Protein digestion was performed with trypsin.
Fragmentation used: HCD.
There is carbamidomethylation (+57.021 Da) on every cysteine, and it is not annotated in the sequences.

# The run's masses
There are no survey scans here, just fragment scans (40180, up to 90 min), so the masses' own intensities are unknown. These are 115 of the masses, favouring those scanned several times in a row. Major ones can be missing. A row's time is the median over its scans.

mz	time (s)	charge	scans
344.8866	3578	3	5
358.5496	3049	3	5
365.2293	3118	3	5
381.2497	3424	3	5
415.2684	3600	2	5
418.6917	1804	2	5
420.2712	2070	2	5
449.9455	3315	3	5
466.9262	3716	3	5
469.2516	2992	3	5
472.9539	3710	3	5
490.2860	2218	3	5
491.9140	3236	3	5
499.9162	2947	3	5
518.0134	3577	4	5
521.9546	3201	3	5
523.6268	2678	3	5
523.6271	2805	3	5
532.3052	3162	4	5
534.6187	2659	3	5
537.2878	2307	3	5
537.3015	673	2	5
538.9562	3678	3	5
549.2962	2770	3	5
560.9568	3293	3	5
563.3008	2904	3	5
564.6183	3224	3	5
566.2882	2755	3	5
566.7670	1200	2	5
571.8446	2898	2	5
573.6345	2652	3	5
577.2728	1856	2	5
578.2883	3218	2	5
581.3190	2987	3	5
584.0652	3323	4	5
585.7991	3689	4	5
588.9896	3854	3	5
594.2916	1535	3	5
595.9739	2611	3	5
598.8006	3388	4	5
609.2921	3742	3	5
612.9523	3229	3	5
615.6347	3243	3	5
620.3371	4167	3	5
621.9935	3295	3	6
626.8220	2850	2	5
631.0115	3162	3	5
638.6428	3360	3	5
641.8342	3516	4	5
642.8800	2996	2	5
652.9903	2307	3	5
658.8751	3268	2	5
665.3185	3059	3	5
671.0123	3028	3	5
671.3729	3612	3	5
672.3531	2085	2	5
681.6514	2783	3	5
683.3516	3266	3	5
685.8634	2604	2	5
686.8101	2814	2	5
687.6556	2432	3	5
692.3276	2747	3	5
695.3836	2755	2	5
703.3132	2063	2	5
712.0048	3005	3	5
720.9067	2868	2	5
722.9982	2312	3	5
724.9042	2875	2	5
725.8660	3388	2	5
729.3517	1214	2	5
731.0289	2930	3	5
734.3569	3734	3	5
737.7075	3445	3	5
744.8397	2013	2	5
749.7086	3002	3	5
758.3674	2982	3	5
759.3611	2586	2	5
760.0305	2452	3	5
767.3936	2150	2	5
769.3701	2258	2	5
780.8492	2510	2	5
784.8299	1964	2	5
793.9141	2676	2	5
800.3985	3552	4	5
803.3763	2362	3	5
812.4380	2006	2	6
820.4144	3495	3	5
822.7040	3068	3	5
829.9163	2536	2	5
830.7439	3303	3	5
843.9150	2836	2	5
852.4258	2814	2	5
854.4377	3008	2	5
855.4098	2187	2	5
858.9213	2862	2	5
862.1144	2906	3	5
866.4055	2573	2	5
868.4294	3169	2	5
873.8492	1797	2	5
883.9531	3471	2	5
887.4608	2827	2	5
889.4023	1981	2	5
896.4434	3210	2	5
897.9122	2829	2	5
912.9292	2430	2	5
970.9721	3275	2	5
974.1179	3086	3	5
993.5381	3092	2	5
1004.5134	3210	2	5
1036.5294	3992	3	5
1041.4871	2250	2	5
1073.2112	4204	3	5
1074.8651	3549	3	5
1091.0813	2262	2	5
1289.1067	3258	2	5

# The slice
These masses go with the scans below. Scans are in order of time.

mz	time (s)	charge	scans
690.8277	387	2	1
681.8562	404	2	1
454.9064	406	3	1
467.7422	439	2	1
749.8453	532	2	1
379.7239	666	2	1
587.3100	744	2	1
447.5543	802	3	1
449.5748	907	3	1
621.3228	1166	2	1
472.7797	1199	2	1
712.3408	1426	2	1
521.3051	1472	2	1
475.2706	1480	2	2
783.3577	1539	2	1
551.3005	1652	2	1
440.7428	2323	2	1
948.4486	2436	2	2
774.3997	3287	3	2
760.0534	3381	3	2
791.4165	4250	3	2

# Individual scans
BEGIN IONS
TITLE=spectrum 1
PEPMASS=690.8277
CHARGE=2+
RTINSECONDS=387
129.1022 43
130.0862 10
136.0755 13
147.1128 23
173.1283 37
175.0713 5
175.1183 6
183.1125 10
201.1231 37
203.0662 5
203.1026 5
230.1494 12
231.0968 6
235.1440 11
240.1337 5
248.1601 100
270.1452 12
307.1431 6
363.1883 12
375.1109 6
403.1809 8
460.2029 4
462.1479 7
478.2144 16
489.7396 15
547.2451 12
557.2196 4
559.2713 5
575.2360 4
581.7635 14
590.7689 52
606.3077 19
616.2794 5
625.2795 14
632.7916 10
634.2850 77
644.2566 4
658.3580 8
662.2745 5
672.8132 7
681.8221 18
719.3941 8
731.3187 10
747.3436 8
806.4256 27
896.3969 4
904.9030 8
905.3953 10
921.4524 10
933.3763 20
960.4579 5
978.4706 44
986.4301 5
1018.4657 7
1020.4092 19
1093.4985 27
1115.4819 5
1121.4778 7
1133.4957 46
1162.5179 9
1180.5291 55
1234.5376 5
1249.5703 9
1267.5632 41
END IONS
What each peak is: {"y1 +K": 147.1128, "y4 +EDS": 478.2144, "y5 +K": 606.3077, "y6 +L": 719.3941, "y7 +S": 806.4256, "y8 +D": 921.4524, "y9 +G": 978.4706, "y9++": 489.7396, "y10 +D": 1093.4985, "y11 +S": 1180.5291, "y11++": 590.7689, "y12 +S": 1267.5632, "y12++": 634.2850, "b2 +IS": 201.1231, "b4 +SD": 403.1809, "b5 +G": 460.2029, "b6 +D": 575.2360, "b12": 1234.5376, "y1-H2O": 129.1022, "y1-NH3": 130.0862, "y9-H2O": 960.4579, "y11-H2O": 1162.5179, "y11-H2O++": 581.7635, "y12-H2O++": 625.2795, "b2-H2O": 183.1125, "b3-H2O": 270.1452, "b6-H2O": 557.2196, "b7-H2O": 644.2566, "a2": 173.1283, "prec-H2O++": 681.8221, "internal SS": 175.0713, "internal SD": 203.0662, "internal SDGD": 375.1109}
Candidate: ISSDGDSLKEDSK (85%); or ISSDGDSLKDESK (10%)
Two adjacent residues could be the other way round.

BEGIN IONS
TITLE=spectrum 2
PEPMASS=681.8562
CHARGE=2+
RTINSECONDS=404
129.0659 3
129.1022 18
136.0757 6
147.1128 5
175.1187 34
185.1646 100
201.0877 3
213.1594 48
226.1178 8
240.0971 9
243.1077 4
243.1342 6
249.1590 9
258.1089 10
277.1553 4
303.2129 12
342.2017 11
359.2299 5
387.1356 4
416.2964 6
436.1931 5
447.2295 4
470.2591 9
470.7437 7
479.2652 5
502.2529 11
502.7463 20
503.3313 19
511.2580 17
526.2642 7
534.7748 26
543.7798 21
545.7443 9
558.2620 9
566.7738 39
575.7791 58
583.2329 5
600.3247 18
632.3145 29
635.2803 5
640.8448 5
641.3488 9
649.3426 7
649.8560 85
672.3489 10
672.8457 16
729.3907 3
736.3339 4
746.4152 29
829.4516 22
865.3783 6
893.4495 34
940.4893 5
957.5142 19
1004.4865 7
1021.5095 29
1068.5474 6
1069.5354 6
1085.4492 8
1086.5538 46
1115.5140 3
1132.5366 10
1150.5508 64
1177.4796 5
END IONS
What each peak is: {"y1 +R": 175.1187, "y2 +K": 303.2129, "y3 +L": 416.2964, "y4 +S": 503.3313, "y6 +NE": 746.4152, "y7 +M[+15.9949]": 893.4495, "y7++": 447.2295, "y8 +Q": 1021.5095, "y8++": 511.2580, "y9 +E": 1150.5508, "y9++": 575.7791, "y10++ +I": 632.3145, "b2 +VI": 213.1594, "b3 +E": 342.2017, "b4 +Q": 470.2591, "y6-NH3": 729.3907, "y7-CH4SO": 829.4516, "y8-CH4SO": 957.5142, "y8-NH3": 1004.4865, "y8-H2O++": 502.2529, "y8-NH3++": 502.7463, "y9-CH4SO": 1086.5538, "y9-H2O": 1132.5366, "y9-CH4SO++": 543.7798, "y9-H2O++": 566.7738, "y10-CH4SO++": 600.3247, "a2": 185.1646, "prec-CH4SO++": 649.8560, "prec-H2O++": 672.8457, "internal EQ-H2O": 240.0971, "internal IE": 243.1342, "internal EQ": 258.1089}
Candidate: VIEQM[+15.9949]NESLKR (99%)

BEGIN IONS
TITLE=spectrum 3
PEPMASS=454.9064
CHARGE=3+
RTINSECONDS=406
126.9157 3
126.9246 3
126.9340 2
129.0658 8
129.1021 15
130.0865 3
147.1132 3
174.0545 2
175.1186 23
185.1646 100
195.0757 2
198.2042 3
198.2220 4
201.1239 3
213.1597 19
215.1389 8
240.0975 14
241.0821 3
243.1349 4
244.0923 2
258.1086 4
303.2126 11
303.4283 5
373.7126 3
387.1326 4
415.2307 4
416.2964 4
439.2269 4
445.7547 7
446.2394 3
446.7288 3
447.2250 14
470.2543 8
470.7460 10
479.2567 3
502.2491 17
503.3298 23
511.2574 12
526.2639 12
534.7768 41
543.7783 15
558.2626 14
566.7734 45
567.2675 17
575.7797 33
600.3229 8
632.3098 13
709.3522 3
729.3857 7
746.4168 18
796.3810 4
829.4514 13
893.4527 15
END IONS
Same neutral mass as scan 2, at another charge and at about the same time. Recurring here: scan 2's y3, y4, y6, y7, y7++, y8++, y9++ and y10++.
What each peak is: {"y1 +R": 175.1186, "y2 +K": 303.2126, "y3 +L": 416.2964, "y4 +S": 503.3298, "y6 +NE": 746.4168, "y6++": 373.7126, "y7 +M[+15.9949]": 893.4527, "y7++": 447.2250, "y8++ +Q": 511.2574, "y9++ +E": 575.7797, "y10++ +I": 632.3098, "b2 +VI": 213.1597, "b4 +EQ": 470.2543, "y6-NH3": 729.3857, "y7-CH4SO": 829.4514, "y7-CH4SO++": 415.2307, "y8-CH4SO++": 479.2567, "y8-H2O++": 502.2491, "y9-CH4SO++": 543.7783, "y9-H2O++": 566.7734, "y9-NH3++": 567.2675, "y10-CH4SO++": 600.3229, "b7-CH4SO": 796.3810, "a2": 185.1646, "internal SL": 201.1239, "internal IE-CO": 215.1389, "internal EQ-H2O": 240.0975, "internal IE": 243.1349, "internal NE": 244.0923, "internal EQ": 258.1086}
Candidate: VIEQM[+15.9949]NESLKR (99%)

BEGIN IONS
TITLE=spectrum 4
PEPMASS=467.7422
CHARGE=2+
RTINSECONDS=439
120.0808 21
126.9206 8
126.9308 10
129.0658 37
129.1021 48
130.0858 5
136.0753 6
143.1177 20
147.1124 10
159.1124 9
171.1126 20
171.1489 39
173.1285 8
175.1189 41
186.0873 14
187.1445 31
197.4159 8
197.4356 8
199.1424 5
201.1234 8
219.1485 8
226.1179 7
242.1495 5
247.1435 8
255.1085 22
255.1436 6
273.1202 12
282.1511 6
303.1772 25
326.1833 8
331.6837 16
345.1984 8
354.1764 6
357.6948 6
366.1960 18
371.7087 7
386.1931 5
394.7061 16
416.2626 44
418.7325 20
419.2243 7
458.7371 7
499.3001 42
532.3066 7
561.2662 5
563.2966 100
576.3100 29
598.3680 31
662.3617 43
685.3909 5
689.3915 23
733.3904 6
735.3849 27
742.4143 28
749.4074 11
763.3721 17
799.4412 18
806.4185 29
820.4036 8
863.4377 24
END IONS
What each peak is: {"y1 +R": 175.1189, "y2 +Q": 303.1772, "y3 +I": 416.2626, "y4 +M[+15.9949]": 563.2966, "y4++": 282.1511, "y5 +V": 662.3617, "y5++": 331.6837, "y6 +S": 749.4074, "y7 +G": 806.4185, "y8 +G": 863.4377, "b2 +AG": 129.0658, "b3 +G": 186.0873, "b4 +S": 273.1202, "y4-CH4SO": 499.3001, "y5-CH4SO": 598.3680, "y6-H2O++": 366.1960, "y7-H2O++": 394.7061, "y8-CH4SO": 799.4412, "b4-H2O": 255.1085, "b5-H2O": 354.1764, "prec-H2O++": 458.7371, "internal IQ": 242.1495}
Candidate: AGGSVM[+15.9949]IQR (99%)

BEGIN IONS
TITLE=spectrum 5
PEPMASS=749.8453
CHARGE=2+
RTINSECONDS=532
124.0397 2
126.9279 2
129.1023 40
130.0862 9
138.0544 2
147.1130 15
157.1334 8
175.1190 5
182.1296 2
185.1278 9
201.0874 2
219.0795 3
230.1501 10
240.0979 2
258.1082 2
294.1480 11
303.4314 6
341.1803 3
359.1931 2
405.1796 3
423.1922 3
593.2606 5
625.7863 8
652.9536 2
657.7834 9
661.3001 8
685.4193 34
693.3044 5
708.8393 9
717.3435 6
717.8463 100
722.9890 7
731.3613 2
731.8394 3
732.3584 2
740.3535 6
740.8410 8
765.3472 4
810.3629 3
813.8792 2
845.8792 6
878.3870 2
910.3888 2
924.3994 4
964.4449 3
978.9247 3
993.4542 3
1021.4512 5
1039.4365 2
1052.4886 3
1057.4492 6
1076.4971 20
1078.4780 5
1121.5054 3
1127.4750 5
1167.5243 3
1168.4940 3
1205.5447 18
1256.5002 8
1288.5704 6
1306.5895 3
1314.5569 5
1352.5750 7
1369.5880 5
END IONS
What each peak is: {"y1 +K": 147.1130, "y2 +M[+15.9949]": 294.1480, "y3 +E": 423.1922, "y8": 1057.4492, "y9++ +Q": 593.2606, "y10 +E": 1314.5569, "y10++": 657.7834, "y11++ +A": 693.3044, "b2 +LA": 185.1278, "b9": 1076.4971, "b10 +E": 1205.5447, "b11 +M[+15.9949]": 1352.5750, "y1-H2O": 129.1023, "y1-NH3": 130.0862, "y2-CH4SO": 230.1501, "y3-CH4SO": 359.1931, "y3-H2O": 405.1796, "y8-CH4SO": 993.4542, "y8-H2O": 1039.4365, "y9-H2O": 1167.5243, "y9-NH3": 1168.4940, "y10-CH4SO++": 625.7863, "y11-CH4SO++": 661.3001, "b11-CH4SO": 1288.5704, "a2": 157.1334, "prec-CH4SO++": 717.8463, "prec-H2O++": 740.8410}
Candidate: LAEQAERYDEM[+15.9949]K (98%)

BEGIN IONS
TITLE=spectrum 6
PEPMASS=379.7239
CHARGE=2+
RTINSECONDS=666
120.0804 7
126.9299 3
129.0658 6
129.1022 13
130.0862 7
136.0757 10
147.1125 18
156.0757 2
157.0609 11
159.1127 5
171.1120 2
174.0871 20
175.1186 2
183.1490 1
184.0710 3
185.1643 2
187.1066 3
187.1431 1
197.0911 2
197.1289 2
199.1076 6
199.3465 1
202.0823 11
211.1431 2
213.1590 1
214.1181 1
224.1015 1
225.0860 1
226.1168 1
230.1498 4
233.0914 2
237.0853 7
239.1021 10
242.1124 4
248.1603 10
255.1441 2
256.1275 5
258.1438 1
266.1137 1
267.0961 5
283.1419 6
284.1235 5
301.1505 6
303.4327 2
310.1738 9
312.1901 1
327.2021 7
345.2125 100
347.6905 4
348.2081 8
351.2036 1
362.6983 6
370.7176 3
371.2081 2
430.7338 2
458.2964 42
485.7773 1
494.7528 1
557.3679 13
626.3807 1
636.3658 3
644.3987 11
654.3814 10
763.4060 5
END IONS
What each peak is: {"y1 +K": 147.1125, "y2 +T": 248.1603, "y3 +P": 345.2125, "y4 +I": 458.2964, "y5 +V": 557.3679, "y6 +S": 644.3987, "b2 +NS": 202.0823, "b3 +V": 301.1505, "y1-H2O": 129.1022, "y1-NH3": 130.0862, "y2-H2O": 230.1498, "y3-H2O": 327.2021, "y6-H2O": 626.3807, "b2-H2O": 184.0710, "b3-H2O": 283.1419, "b3-NH3": 284.1235, "a2": 174.0871, "prec-H2O++": 370.7176, "prec-NH3++": 371.2081, "internal SV-CO": 159.1127, "internal PT-CO": 171.1120, "internal IP-CO": 183.1490, "internal VI-CO": 185.1643, "internal SV": 187.1066, "internal PT": 199.1076, "internal IP": 211.1431, "internal VI": 213.1590, "internal IPT": 312.1901}
Candidate: NSVIPTK (99%)

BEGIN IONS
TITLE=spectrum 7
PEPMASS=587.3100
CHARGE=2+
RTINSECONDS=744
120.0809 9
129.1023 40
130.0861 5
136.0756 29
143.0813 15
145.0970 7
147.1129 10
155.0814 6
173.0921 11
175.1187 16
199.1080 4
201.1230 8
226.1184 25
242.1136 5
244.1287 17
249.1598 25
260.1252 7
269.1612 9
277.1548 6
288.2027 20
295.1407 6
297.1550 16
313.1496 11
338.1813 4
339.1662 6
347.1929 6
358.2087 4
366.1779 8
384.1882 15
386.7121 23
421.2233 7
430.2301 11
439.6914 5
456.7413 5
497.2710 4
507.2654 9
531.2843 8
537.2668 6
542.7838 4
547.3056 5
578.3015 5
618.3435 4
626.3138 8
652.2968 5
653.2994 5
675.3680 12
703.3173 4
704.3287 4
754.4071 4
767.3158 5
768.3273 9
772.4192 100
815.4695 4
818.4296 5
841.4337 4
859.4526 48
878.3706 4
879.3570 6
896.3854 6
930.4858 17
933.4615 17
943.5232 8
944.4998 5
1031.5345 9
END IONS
What each peak is: {"y1 +K": 147.1129, "y3 +AE": 347.1929, "y5 +SL": 547.3056, "y6 +A": 618.3435, "y7 +G": 675.3680, "y7++": 338.1813, "y8 +P": 772.4192, "y8++": 386.7121, "y9 +S": 859.4526, "y9++": 430.2301, "y10 +A": 930.4858, "y11 +T": 1031.5345, "b2 +AA": 143.0813, "b3 +T": 244.1287, "y1-H2O": 129.1023, "y1-NH3": 130.0861, "y8-H2O": 754.4071, "y9-H2O": 841.4337, "y9-H2O++": 421.2233, "y10-H2O++": 456.7413, "y11-H2O++": 507.2654, "y12-H2O++": 542.7838, "b3-H2O": 226.1184, "b4-H2O": 297.1550, "b5-H2O": 384.1882, "prec-H2O++": 578.3015, "internal AT-CO": 145.0970, "internal PG": 155.0814, "internal AT": 173.0921, "internal SL": 201.1230, "internal SPG": 242.1136, "internal TAS": 260.1252, "internal ASPG": 313.1496, "internal PGASLA": 497.2710}
Candidate: AATASPGASLAEK (99%)

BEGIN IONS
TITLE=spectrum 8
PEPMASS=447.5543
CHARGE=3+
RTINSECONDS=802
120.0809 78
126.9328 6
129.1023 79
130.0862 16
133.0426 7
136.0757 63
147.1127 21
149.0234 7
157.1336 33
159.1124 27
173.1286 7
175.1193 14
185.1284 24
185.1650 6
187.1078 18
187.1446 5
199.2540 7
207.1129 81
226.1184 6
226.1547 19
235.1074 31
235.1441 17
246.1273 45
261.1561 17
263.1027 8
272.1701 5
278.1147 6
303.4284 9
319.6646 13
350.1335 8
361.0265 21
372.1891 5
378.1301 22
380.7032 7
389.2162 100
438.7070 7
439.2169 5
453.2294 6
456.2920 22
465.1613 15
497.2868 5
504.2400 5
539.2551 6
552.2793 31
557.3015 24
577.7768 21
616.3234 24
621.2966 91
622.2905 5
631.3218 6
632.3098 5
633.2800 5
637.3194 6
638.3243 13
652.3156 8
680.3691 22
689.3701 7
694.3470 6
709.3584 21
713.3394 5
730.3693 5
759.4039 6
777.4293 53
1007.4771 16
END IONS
What each peak is: {"y1 +K": 147.1127, "y2 +N": 261.1561, "y3 +Q": 389.2162, "y4 +Y": 552.2793, "y5 +K": 680.3691, "y6 +P": 777.4293, "y8 +DD": 1007.4771, "y8++": 504.2400, "y9++ +F": 577.7768, "y10++ +S": 621.2966, "b2 +VS": 187.1078, "y1-H2O": 129.1023, "y1-NH3": 130.0862, "y3-NH3": 372.1891, "y6-NH3++": 380.7032, "a2": 159.1124, "internal SF-CO": 207.1129, "internal PK": 226.1547, "internal SF": 235.1074, "internal FD": 263.1027, "internal SFD": 350.1335, "internal FDD": 378.1301, "internal SFDD": 465.1613, "internal PKYQN": 631.3218, "imm(F)": 120.0809, "imm(Y)": 136.0757}
Candidate: VSFDDPKYQNK (99%)

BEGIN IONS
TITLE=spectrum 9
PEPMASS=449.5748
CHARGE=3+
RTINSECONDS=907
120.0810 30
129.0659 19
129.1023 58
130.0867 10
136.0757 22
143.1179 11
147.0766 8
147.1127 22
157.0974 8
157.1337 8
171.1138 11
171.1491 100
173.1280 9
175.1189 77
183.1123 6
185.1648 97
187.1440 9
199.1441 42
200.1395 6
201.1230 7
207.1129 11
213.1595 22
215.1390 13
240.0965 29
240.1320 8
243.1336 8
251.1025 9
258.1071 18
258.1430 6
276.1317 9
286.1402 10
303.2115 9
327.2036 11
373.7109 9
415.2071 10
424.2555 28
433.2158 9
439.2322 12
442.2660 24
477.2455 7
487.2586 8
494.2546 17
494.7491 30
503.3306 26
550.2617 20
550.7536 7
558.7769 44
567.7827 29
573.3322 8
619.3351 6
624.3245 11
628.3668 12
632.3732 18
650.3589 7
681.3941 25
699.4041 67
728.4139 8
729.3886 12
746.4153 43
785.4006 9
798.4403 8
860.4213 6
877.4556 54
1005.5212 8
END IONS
Compared with scan 3, this peptide measures about 15.99 Da lighter. Recurring here: that scan's b2, y1, y2, y4, y6 and y6++. Moved by the same mass, divided by the ion's charge: that scan's y7 to 877.4556, y7++ to 439.2322, y9++ to 567.7827, y10++ to 624.3245.
What each peak is: {"y1 +R": 175.1189, "y2 +K": 303.2115, "y4 +SL": 503.3306, "y5 +E": 632.3732, "y6 +N": 746.4153, "y6++": 373.7109, "y7 +M": 877.4556, "y7++": 439.2322, "y8 +Q": 1005.5212, "y9++ +E": 567.7827, "y10++ +I": 624.3245, "b2 +VI": 213.1595, "y3-NH3++": 200.1395, "y6-NH3": 729.3886, "y7-NH3": 860.4213, "y8-H2O++": 494.2546, "y8-NH3++": 494.7491, "y9-H2O++": 558.7769, "a2": 185.1648, "internal SL-CO": 173.1280, "internal SL-H2O": 183.1123, "internal SL": 201.1230, "internal IE-CO": 215.1390, "internal EQ-H2O": 240.0965, "internal IE": 243.1336, "internal EQ": 258.1071}
Candidate: VIEQMNESLKR (99%)

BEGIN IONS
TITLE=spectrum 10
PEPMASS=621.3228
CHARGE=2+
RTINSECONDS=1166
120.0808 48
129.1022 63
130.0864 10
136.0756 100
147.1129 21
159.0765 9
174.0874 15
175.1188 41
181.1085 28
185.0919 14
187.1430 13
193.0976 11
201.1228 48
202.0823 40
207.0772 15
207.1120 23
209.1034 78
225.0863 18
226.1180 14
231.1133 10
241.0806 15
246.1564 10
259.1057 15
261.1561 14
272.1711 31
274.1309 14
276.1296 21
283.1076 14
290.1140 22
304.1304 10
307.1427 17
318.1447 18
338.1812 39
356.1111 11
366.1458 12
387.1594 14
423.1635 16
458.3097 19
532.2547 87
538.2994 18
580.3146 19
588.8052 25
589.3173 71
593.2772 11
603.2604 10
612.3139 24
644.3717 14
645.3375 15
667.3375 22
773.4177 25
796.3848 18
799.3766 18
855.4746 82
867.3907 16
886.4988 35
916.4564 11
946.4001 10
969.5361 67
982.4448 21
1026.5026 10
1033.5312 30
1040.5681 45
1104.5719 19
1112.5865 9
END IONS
What each peak is: {"y1 +R": 175.1188, "y2 +A": 246.1564, "y4 +VI": 458.3097, "y6 +AD": 644.3717, "y7 +E": 773.4177, "y8 +I": 886.4988, "y9 +M[+15.9949]": 1033.5312, "y10 +A": 1104.5719, "b2 +HA": 209.1034, "y9-CH4SO": 969.5361, "y10-CH4SO": 1040.5681, "a2": 181.1085, "prec-CH4SO++": 589.3173, "prec-H2O++": 612.3139}
Candidate: HAM[+15.9949]IEADVIAR (90%)

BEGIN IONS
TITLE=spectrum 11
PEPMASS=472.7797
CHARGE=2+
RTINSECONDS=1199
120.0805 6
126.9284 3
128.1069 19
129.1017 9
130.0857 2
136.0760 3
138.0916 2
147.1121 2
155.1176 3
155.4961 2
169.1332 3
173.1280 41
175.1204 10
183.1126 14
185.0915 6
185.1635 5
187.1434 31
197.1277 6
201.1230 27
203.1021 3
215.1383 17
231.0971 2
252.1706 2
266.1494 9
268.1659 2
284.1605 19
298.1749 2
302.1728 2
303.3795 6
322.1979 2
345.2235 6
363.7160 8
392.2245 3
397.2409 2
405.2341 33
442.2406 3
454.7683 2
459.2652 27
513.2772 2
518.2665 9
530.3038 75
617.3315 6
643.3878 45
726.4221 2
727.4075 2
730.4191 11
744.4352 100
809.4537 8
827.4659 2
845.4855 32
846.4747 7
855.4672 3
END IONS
What each peak is: {"y1 +R": 175.1204, "y3 +GL": 345.2235, "y4 +N": 459.2652, "y5 +A": 530.3038, "y6 +L": 643.3878, "y6++": 322.1979, "y7 +T": 744.4352, "y8 +T": 845.4855, "b2 +VT": 201.1230, "b3 +T": 302.1728, "y4-NH3": 442.2406, "y5-NH3": 513.2772, "y7-H2O": 726.4221, "y7-NH3": 727.4075, "y7-H2O++": 363.7160, "y8-H2O": 827.4659, "b2-H2O": 183.1126, "b3-H2O": 284.1605, "b4-H2O": 397.2409, "a2": 173.1280, "internal TT-H2O": 185.0915, "internal TL-CO": 187.1434, "internal TL-H2O": 197.1277, "internal TT": 203.1021, "internal TL": 215.1383}
Candidate: VTTLANGLR (99%)

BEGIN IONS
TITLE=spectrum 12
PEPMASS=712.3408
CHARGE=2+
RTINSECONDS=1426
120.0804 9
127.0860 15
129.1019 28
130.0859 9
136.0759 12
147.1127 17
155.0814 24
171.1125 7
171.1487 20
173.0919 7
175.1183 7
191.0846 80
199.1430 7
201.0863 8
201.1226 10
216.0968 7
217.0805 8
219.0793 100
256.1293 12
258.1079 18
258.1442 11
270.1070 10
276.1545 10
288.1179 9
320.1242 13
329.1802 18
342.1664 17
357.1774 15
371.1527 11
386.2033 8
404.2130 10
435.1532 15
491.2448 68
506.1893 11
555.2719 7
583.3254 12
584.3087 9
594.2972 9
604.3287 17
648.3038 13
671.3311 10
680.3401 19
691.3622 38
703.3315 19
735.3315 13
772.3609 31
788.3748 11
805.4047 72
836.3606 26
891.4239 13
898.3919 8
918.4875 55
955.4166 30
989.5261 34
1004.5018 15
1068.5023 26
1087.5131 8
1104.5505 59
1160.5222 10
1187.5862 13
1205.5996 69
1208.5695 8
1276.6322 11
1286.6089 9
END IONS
What each peak is: {"y1 +K": 147.1127, "y2 +E": 276.1545, "y3 +Q": 404.2130, "y4 +S": 491.2448, "y5 +I": 604.3287, "y6 +S": 691.3622, "y7 +N": 805.4047, "y8 +L": 918.4875, "y9 +A": 989.5261, "y10 +D": 1104.5505, "y11 +T": 1205.5996, "y12 +A": 1276.6322, "b2 +M[+15.9949]A": 219.0793, "b3 +T": 320.1242, "b4 +D": 435.1532, "b5 +A": 506.1893, "y1-H2O": 129.1019, "y1-NH3": 130.0859, "y2-H2O": 258.1442, "y3-H2O": 386.2033, "y7-NH3": 788.3748, "y11-H2O": 1187.5862, "y11-H2O++": 594.2972, "b2-CH4SO": 155.0814, "b3-CH4SO": 256.1293, "b4-CH4SO": 371.1527, "b6-CH4SO": 555.2719, "a2": 191.0846, "prec-CH4SO++": 680.3401, "prec-H2O++": 703.3315, "internal AT": 173.0919, "internal SI": 201.1226, "internal SQ": 216.0968, "internal TD": 217.0805, "internal QE": 258.1079, "internal ATD-H2O": 270.1070, "internal ATD": 288.1179, "internal ISQ": 329.1802}
Candidate: M[+15.9949]ATDALNSISQEK (99%)

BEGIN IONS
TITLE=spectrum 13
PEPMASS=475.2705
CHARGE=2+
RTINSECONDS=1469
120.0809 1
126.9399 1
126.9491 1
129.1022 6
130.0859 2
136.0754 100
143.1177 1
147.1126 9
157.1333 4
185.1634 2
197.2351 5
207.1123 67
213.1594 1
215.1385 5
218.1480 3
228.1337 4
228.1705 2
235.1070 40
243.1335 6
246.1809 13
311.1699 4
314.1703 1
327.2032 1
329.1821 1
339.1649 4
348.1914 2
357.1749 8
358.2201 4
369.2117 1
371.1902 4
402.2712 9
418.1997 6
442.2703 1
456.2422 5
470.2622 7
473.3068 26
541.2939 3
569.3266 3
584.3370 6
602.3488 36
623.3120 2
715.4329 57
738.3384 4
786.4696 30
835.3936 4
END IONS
What each peak is: {"y1 +K": 147.1126, "y2 +V": 246.1809, "y4 +GV": 402.2712, "y5 +A": 473.3068, "y6 +E": 602.3488, "y7 +I": 715.4329, "y7++": 358.2201, "y8 +A": 786.4696, "b2 +YA": 235.1070, "b3 +I": 348.1914, "y1-H2O": 129.1022, "y1-NH3": 130.0859, "y2-H2O": 228.1705, "y6-H2O": 584.3370, "a2": 207.1123, "internal IE-CO": 215.1385, "internal AGV": 228.1337, "internal IE": 243.1335, "internal AIE": 314.1703, "internal AGVV": 327.2032, "internal EAGV": 357.1749, "internal IEAG": 371.1902, "imm(Y)": 136.0754}
Candidate: YAIEAGVVK (99%)

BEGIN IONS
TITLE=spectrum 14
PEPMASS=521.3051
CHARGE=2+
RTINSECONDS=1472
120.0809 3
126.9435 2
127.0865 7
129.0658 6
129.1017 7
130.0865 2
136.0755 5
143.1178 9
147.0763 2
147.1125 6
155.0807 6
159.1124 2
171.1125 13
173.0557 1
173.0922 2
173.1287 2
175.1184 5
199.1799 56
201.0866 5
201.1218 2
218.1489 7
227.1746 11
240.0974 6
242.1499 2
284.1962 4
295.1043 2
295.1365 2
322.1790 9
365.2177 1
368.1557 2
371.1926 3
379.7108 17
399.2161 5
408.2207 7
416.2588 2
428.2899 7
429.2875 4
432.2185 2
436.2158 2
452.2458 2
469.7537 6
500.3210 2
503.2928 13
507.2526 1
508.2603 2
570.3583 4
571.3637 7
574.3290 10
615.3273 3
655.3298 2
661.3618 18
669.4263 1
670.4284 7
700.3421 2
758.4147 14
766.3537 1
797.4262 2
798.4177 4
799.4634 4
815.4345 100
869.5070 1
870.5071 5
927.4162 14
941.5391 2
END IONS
What each peak is: {"y1 +R": 175.1184, "y3 +LQ": 416.2588, "y4 +S": 503.2928, "y5 +A": 574.3290, "y6 +S": 661.3618, "y7 +P": 758.4147, "y7++": 379.7108, "y8 +G": 815.4345, "y8++": 408.2207, "b2 +LI": 227.1746, "b3 +G": 284.1962, "y6-H2O++": 322.1790, "y7-NH3++": 371.1926, "y8-H2O": 797.4262, "y8-H2O++": 399.2161, "a2": 199.1799, "internal GP-CO": 127.0865, "internal GP": 155.0807, "internal SL-CO": 173.1287, "internal SL": 201.1218}
Candidate: LIGPSASLQR (99%)
Further peaks fit a co-eluting peptide: VAAEVAAPLAK, charge 2, m/z 520.31; its peaks: y1 147.1125, b2 171.1125, y2 218.1489, b3 242.1499, y6 570.3583, y7 669.4263, y9 869.5070

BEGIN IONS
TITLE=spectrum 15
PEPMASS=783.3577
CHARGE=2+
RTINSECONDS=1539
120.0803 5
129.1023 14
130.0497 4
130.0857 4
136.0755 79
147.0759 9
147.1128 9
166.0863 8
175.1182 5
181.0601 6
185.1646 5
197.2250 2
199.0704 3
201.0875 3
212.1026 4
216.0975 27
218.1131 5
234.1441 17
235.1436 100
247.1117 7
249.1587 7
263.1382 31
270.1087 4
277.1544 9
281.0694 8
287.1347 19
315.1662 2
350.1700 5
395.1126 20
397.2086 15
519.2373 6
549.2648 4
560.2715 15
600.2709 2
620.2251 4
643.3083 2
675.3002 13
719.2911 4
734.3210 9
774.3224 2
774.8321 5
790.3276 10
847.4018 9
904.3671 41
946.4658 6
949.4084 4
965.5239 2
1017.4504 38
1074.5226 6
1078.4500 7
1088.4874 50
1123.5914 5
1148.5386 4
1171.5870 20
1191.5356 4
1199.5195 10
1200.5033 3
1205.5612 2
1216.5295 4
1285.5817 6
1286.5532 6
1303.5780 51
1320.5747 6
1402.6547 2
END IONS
What each peak is: {"y1 +K": 147.1128, "y2 +S": 234.1441, "y3 +Y": 397.2086, "y4 +Y": 560.2715, "y5 +D": 675.3002, "y6 +D": 790.3276, "y7 +N": 904.3671, "y8 +L": 1017.4504, "y9 +A": 1088.4874, "y11 +SQ": 1303.5780, "y12 +V": 1402.6547, "b2 +YV": 263.1382, "b3 +S": 350.1700, "b5 +QA": 549.2648, "y1-H2O": 129.1023, "y1-NH3": 130.0857, "y10-NH3": 1199.5195, "y11-NH3": 1286.5532, "a2": 235.1436, "internal SQ": 216.0975, "internal SQA": 287.1347, "internal VSQ": 315.1662, "imm(Y)": 136.0755}
Candidate: YVSQALNDDYYSK (99%)

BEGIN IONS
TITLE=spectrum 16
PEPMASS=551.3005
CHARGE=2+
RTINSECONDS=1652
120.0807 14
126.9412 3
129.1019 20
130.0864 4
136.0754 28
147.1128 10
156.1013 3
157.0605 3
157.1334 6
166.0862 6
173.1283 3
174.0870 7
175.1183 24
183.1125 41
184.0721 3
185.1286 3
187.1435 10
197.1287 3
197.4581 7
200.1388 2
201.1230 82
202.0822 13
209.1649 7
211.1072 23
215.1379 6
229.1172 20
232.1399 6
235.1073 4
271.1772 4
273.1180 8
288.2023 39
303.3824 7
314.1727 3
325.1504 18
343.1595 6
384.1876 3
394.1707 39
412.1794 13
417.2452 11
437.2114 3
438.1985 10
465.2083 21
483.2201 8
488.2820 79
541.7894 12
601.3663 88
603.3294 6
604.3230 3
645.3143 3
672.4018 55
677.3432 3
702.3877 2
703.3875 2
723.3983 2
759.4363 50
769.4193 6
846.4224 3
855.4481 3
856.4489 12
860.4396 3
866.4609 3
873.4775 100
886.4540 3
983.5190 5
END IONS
What each peak is: {"y1 +R": 175.1183, "y2 +L": 288.2023, "y3 +E": 417.2452, "y4 +A": 488.2820, "y5 +I": 601.3663, "y6 +A": 672.4018, "y7 +S": 759.4363, "y8 +N": 873.4775, "b2 +EV": 229.1172, "b3 +N": 343.1595, "y2-NH3": 271.1772, "y8-NH3": 856.4489, "b2-H2O": 211.1072, "b3-H2O": 325.1504, "b4-H2O": 412.1794, "b5-H2O": 483.2201, "a2": 201.1230, "internal AI-CO": 157.1334, "internal NS-CO": 174.0870, "internal NS-H2O": 184.0721, "internal AI": 185.1286, "internal NS": 202.0822, "internal NSA": 273.1180, "internal IAE": 314.1727}
Candidate: EVNSAIAELR (99%)

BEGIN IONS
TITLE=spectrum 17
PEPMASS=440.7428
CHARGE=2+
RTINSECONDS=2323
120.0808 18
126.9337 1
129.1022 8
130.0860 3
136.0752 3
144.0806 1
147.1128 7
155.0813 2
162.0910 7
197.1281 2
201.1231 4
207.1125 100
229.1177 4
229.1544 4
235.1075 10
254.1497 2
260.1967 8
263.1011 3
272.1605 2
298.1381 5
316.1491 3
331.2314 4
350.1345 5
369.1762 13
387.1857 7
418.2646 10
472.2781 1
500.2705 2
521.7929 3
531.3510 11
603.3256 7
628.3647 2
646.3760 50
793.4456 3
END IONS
What each peak is: {"y1 +K": 147.1128, "y2 +L": 260.1967, "y3 +A": 331.2314, "y4 +S": 418.2646, "y5 +L": 531.3510, "y6 +D": 646.3760, "y7 +F": 793.4456, "b2 +SF": 235.1075, "b3 +D": 350.1345, "y1-H2O": 129.1022, "y1-NH3": 130.0860, "y4-NH3++": 201.1231, "y6-H2O": 628.3647, "a2": 207.1125, "internal DL": 229.1177, "internal LSA-H2O": 254.1497, "internal FD": 263.1011, "internal LSA": 272.1605, "internal DLS-H2O": 298.1381, "internal DLS": 316.1491, "internal DLSA": 387.1857, "imm(F)": 120.0808}
Candidate: SFDLSALK (99%)

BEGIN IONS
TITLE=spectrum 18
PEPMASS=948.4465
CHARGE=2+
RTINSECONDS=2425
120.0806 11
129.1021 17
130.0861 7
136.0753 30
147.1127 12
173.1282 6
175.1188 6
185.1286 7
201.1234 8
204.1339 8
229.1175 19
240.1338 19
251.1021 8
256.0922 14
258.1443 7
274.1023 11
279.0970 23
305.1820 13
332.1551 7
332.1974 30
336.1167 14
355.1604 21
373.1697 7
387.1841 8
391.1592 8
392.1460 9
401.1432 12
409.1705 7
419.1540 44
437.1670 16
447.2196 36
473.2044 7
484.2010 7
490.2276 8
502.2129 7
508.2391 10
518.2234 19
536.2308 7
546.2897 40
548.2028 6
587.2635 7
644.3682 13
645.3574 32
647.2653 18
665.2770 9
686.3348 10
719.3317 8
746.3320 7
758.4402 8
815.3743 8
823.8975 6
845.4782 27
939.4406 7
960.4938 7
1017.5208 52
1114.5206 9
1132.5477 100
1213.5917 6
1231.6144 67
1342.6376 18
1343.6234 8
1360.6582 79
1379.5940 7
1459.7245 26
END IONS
What each peak is: {"y1 +K": 147.1127, "y4 +DGQ": 447.2196, "y5 +V": 546.2897, "y6 +V": 645.3574, "y7 +L": 758.4402, "y8 +S": 845.4782, "y9 +D": 960.4938, "y10 +G": 1017.5208, "y11 +D": 1132.5477, "y12 +V": 1231.6144, "y13 +E": 1360.6582, "y14 +V": 1459.7245, "b2 +YD": 279.0970, "b3 +G": 336.1167, "b4 +T": 437.1670, "b5 +V": 536.2308, "b6 +E": 665.2770, "y1-H2O": 129.1021, "y1-NH3": 130.0861, "y2-NH3": 258.1443, "y13-H2O": 1342.6376, "y13-NH3": 1343.6234, "b4-H2O": 419.1540, "b5-H2O": 518.2234, "b6-H2O": 647.2653, "b7-H2O": 746.3320, "a2": 251.1021, "a4": 409.1705, "a5": 508.2391, "prec-H2O++": 939.4406, "internal TV-CO": 173.1282, "internal TV": 201.1234, "internal VE": 229.1175, "internal DGT-H2O": 256.0922, "internal DGT": 274.1023, "internal DGTV": 373.1697, "internal GTVE": 387.1841, "imm(Y)": 136.0753}
Candidate: YDGTVEVDGDSLVVDGQK (99%)

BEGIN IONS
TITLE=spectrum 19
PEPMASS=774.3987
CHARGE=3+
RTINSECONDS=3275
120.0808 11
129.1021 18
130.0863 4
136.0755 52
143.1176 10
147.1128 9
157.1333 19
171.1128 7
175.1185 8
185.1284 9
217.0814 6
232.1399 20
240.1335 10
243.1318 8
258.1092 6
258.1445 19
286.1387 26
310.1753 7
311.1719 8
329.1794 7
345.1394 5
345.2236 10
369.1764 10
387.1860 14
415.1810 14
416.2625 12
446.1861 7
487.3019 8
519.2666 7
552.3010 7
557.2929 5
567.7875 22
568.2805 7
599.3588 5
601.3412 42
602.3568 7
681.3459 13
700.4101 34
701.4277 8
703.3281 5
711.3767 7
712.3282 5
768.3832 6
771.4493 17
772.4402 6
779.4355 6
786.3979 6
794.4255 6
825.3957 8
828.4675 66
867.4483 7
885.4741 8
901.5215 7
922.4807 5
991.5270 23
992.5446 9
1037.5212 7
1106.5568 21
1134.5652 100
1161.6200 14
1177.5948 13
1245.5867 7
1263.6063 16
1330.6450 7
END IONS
What each peak is: {"y1 +R": 175.1185, "y2 +G": 232.1399, "y3 +I": 345.2236, "y4 +A": 416.2625, "y5 +A": 487.3019, "y6 +N": 601.3412, "y7 +V": 700.4101, "y8 +A": 771.4493, "y9 +G": 828.4675, "y10 +Y": 991.5270, "y11 +D": 1106.5568, "y12 +A": 1177.5948, "b2 +AI": 185.1284, "b4 +GS": 329.1794, "b6 +ID": 557.2929, "b9 +ATG": 786.3979, "b10 +V": 885.4741, "b15": 1330.6450, "b4-H2O": 311.1719, "b10-H2O": 867.4483, "a2": 157.1333, "internal IG-CO": 143.1176, "internal IG": 171.1128, "internal IGS-H2O": 240.1335, "internal AAD": 258.1092, "internal IGS": 258.1445, "internal DATG": 345.1394, "internal SIDA": 387.1860, "imm(Y)": 136.0755}
Candidate: AIGSIDATGVTSAADYGAVNAAIGR (75%); or none of these (25%)

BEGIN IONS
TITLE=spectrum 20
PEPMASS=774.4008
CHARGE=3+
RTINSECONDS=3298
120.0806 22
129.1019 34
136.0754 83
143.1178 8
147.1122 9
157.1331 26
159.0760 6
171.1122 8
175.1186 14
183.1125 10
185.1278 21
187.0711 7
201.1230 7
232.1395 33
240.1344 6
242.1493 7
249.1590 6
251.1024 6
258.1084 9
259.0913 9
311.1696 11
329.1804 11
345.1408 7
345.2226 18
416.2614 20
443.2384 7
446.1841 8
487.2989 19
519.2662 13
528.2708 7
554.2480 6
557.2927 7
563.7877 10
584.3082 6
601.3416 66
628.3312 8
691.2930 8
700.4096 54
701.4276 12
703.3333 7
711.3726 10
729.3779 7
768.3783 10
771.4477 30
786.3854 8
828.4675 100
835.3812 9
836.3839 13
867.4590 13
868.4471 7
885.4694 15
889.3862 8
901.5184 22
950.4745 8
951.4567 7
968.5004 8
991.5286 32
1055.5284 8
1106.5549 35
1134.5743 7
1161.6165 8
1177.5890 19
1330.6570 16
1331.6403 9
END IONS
What each peak is: {"y1 +R": 175.1186, "y2 +G": 232.1395, "y3 +I": 345.2226, "y4 +A": 416.2614, "y5 +A": 487.2989, "y6 +N": 601.3416, "y7 +V": 700.4096, "y8 +A": 771.4477, "y9 +G": 828.4675, "y10 +Y": 991.5286, "y11 +D": 1106.5549, "y12 +A": 1177.5890, "b2 +AI": 185.1278, "b3 +G": 242.1493, "b4 +S": 329.1804, "b6 +ID": 557.2927, "b7 +A": 628.3312, "b8 +T": 729.3779, "b10 +GV": 885.4694, "b15": 1330.6570, "y6-NH3": 584.3082, "b4-H2O": 311.1696, "b8-H2O": 711.3726, "b10-H2O": 867.4590, "b11-H2O": 968.5004, "b12-H2O": 1055.5284, "a2": 157.1331, "internal IG-CO": 143.1178, "internal TG": 159.0760, "internal IG": 171.1122, "internal SI-H2O": 183.1125, "internal DA": 187.0711, "internal SI": 201.1230, "internal AAD": 258.1084, "internal DATG": 345.1408, "imm(Y)": 136.0754}
Candidate: AIGSIDATGVTSAADYGAVNAAIGR (75%); or none of these (25%)

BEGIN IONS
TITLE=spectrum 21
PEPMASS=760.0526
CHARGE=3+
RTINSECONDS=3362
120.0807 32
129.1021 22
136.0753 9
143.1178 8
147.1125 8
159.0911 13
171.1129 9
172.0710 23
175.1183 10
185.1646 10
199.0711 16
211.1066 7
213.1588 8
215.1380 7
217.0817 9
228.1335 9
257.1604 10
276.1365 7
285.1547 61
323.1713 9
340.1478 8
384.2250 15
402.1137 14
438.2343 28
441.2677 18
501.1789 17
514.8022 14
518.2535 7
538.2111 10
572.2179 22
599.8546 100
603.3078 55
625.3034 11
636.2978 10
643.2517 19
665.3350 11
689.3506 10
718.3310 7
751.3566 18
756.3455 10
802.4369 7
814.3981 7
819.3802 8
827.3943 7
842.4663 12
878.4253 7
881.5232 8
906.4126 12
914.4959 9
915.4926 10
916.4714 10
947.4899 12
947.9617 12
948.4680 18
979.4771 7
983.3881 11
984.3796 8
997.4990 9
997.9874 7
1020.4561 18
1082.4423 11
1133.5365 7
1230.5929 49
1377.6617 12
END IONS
What each peak is: {"y1 +R": 175.1183, "y5": 603.3078, "y6 +D": 718.3310, "y7 +T": 819.3802, "y8 +S": 906.4126, "y9 +N": 1020.4561, "y10 +L": 1133.5365, "y11 +P": 1230.5929, "y12 +F": 1377.6617, "y16++": 947.9617, "y17++ +V": 997.4990, "y17+++": 665.3350, "b2 +NG": 172.0710, "b3 +L": 285.1547, "b4 +V": 384.2250, "b16-NH3++": 878.4253, "b18-NH3++": 979.4771, "a3": 257.1604, "imm(F)": 120.0807, "y16++ isotope": 948.4680}
Candidate: NGLVIEM[+15.9949]KFPLNSTDPTTER (99%)

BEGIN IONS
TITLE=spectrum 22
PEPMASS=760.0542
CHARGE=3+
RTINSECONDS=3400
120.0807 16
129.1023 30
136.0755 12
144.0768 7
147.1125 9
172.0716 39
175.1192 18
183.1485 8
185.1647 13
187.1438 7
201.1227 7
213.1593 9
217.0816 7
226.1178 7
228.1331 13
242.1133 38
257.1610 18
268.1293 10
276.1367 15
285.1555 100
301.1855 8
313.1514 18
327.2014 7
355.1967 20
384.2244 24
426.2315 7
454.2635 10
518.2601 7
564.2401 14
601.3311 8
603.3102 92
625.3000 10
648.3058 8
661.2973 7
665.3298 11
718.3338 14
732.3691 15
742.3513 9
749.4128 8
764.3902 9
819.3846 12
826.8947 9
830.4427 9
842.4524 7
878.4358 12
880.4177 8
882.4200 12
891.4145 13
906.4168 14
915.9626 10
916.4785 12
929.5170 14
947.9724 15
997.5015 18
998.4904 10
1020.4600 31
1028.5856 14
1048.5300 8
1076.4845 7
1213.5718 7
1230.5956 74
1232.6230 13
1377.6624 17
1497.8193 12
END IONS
Same precursor as scan 21. Recurring here: that scan's y6, y7, y8, y9, y11, y12, y16++ and y17++.
What each peak is: {"y1 +R": 175.1192, "y5": 603.3102, "y6 +D": 718.3338, "y7 +T": 819.3846, "y8 +S": 906.4168, "y9 +N": 1020.4600, "y11 +PL": 1230.5956, "y12 +F": 1377.6624, "y14++ +M[+15.9949]K": 826.8947, "y15++ +E": 891.4145, "y16++ +I": 947.9724, "y17++ +V": 997.5015, "b2 +NG": 172.0716, "b3 +L": 285.1555, "b4 +V": 384.2244, "y11-NH3": 1213.5718, "y15-H2O++": 882.4200, "y16-CH4SO++": 915.9626, "b3-NH3": 268.1293, "b16-NH3++": 878.4358, "a2": 144.0768, "a3": 257.1610, "internal LV-CO": 185.1647, "internal LV": 213.1593, "internal TD": 217.0816, "internal LN": 228.1331, "internal M[+15.9949]K": 276.1367, "imm(F)": 120.0807}
Candidate: NGLVIEM[+15.9949]KFPLNSTDPTTER (99%)

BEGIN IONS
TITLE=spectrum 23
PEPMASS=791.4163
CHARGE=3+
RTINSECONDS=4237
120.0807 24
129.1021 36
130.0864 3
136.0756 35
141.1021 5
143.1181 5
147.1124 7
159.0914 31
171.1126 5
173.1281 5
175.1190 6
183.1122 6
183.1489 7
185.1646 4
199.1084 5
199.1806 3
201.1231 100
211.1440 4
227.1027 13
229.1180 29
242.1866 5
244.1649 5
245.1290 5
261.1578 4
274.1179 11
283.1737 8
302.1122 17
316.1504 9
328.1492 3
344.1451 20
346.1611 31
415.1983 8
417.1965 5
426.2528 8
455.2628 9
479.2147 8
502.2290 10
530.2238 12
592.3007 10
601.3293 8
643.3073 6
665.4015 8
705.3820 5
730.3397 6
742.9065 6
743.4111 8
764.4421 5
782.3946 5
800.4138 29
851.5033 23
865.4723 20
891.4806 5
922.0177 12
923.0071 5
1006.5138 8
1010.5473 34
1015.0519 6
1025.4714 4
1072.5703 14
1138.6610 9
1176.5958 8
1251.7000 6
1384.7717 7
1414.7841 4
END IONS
What each peak is: {"y3 +PET": 346.1611, "y4 +A": 417.1965, "y8": 800.4138, "y10 +PL": 1010.5473, "y13 +YLK": 1414.7841, "y14++ +I": 764.4421, "y16++ +SD": 865.4723, "y17++ +L": 922.0177, "y18++ +W": 1015.0519, "y19++ +D": 1072.5703, "b2 +DI": 229.1180, "b3 +D": 344.1451, "b4 +W": 530.2238, "b5 +L": 643.3073, "b6 +S": 730.3397, "y3-H2O": 328.1492, "a2": 201.1231, "a3": 316.1504, "a4": 502.2290, "internal PL-CO": 183.1489, "internal PE-CO": 199.1084, "internal PL": 211.1440, "internal PE": 227.1027, "internal LK": 242.1866, "internal DW-CO": 274.1179, "internal PGK": 283.1737, "internal DW": 302.1122, "internal IDW": 415.1983, "internal PGKTA": 455.2628, "internal SDIY": 479.2147, "imm(Y)": 136.0756, "imm(W)": 159.0914}
Candidate: DIDWLSDIYLKPLPGKTAPET (99%)

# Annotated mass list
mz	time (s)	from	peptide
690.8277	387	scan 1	ISSDGDSLKEDSK
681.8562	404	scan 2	VIEQM[+15.9949]NESLKR
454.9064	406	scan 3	VIEQM[+15.9949]NESLKR
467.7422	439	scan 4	AGGSVM[+15.9949]IQR
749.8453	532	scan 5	LAEQAERYDEM[+15.9949]K
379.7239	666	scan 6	NSVIPTK
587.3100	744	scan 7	AATASPGASLAEK
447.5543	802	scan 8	VSFDDPKYQNK
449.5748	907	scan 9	VIEQMNESLKR
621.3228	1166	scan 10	HAM[+15.9949]IEADVIAR
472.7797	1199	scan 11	VTTLANGLR
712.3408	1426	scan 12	M[+15.9949]ATDALNSISQEK
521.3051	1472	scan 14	LIGPSASLQR
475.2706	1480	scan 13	YAIEAGVVK
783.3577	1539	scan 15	YVSQALNDDYYSK
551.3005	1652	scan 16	EVNSAIAELR
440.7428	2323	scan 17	SFDLSALK
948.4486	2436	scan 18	YDGTVEVDGDSLVVDGQK
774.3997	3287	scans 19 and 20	AIGSIDATGVTSAADYGAVNAAIGR (uncertain)
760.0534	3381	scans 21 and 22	NGLVIEM[+15.9949]KFPLNSTDPTTER
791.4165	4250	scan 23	DIDWLSDIYLKPLPGKTAPET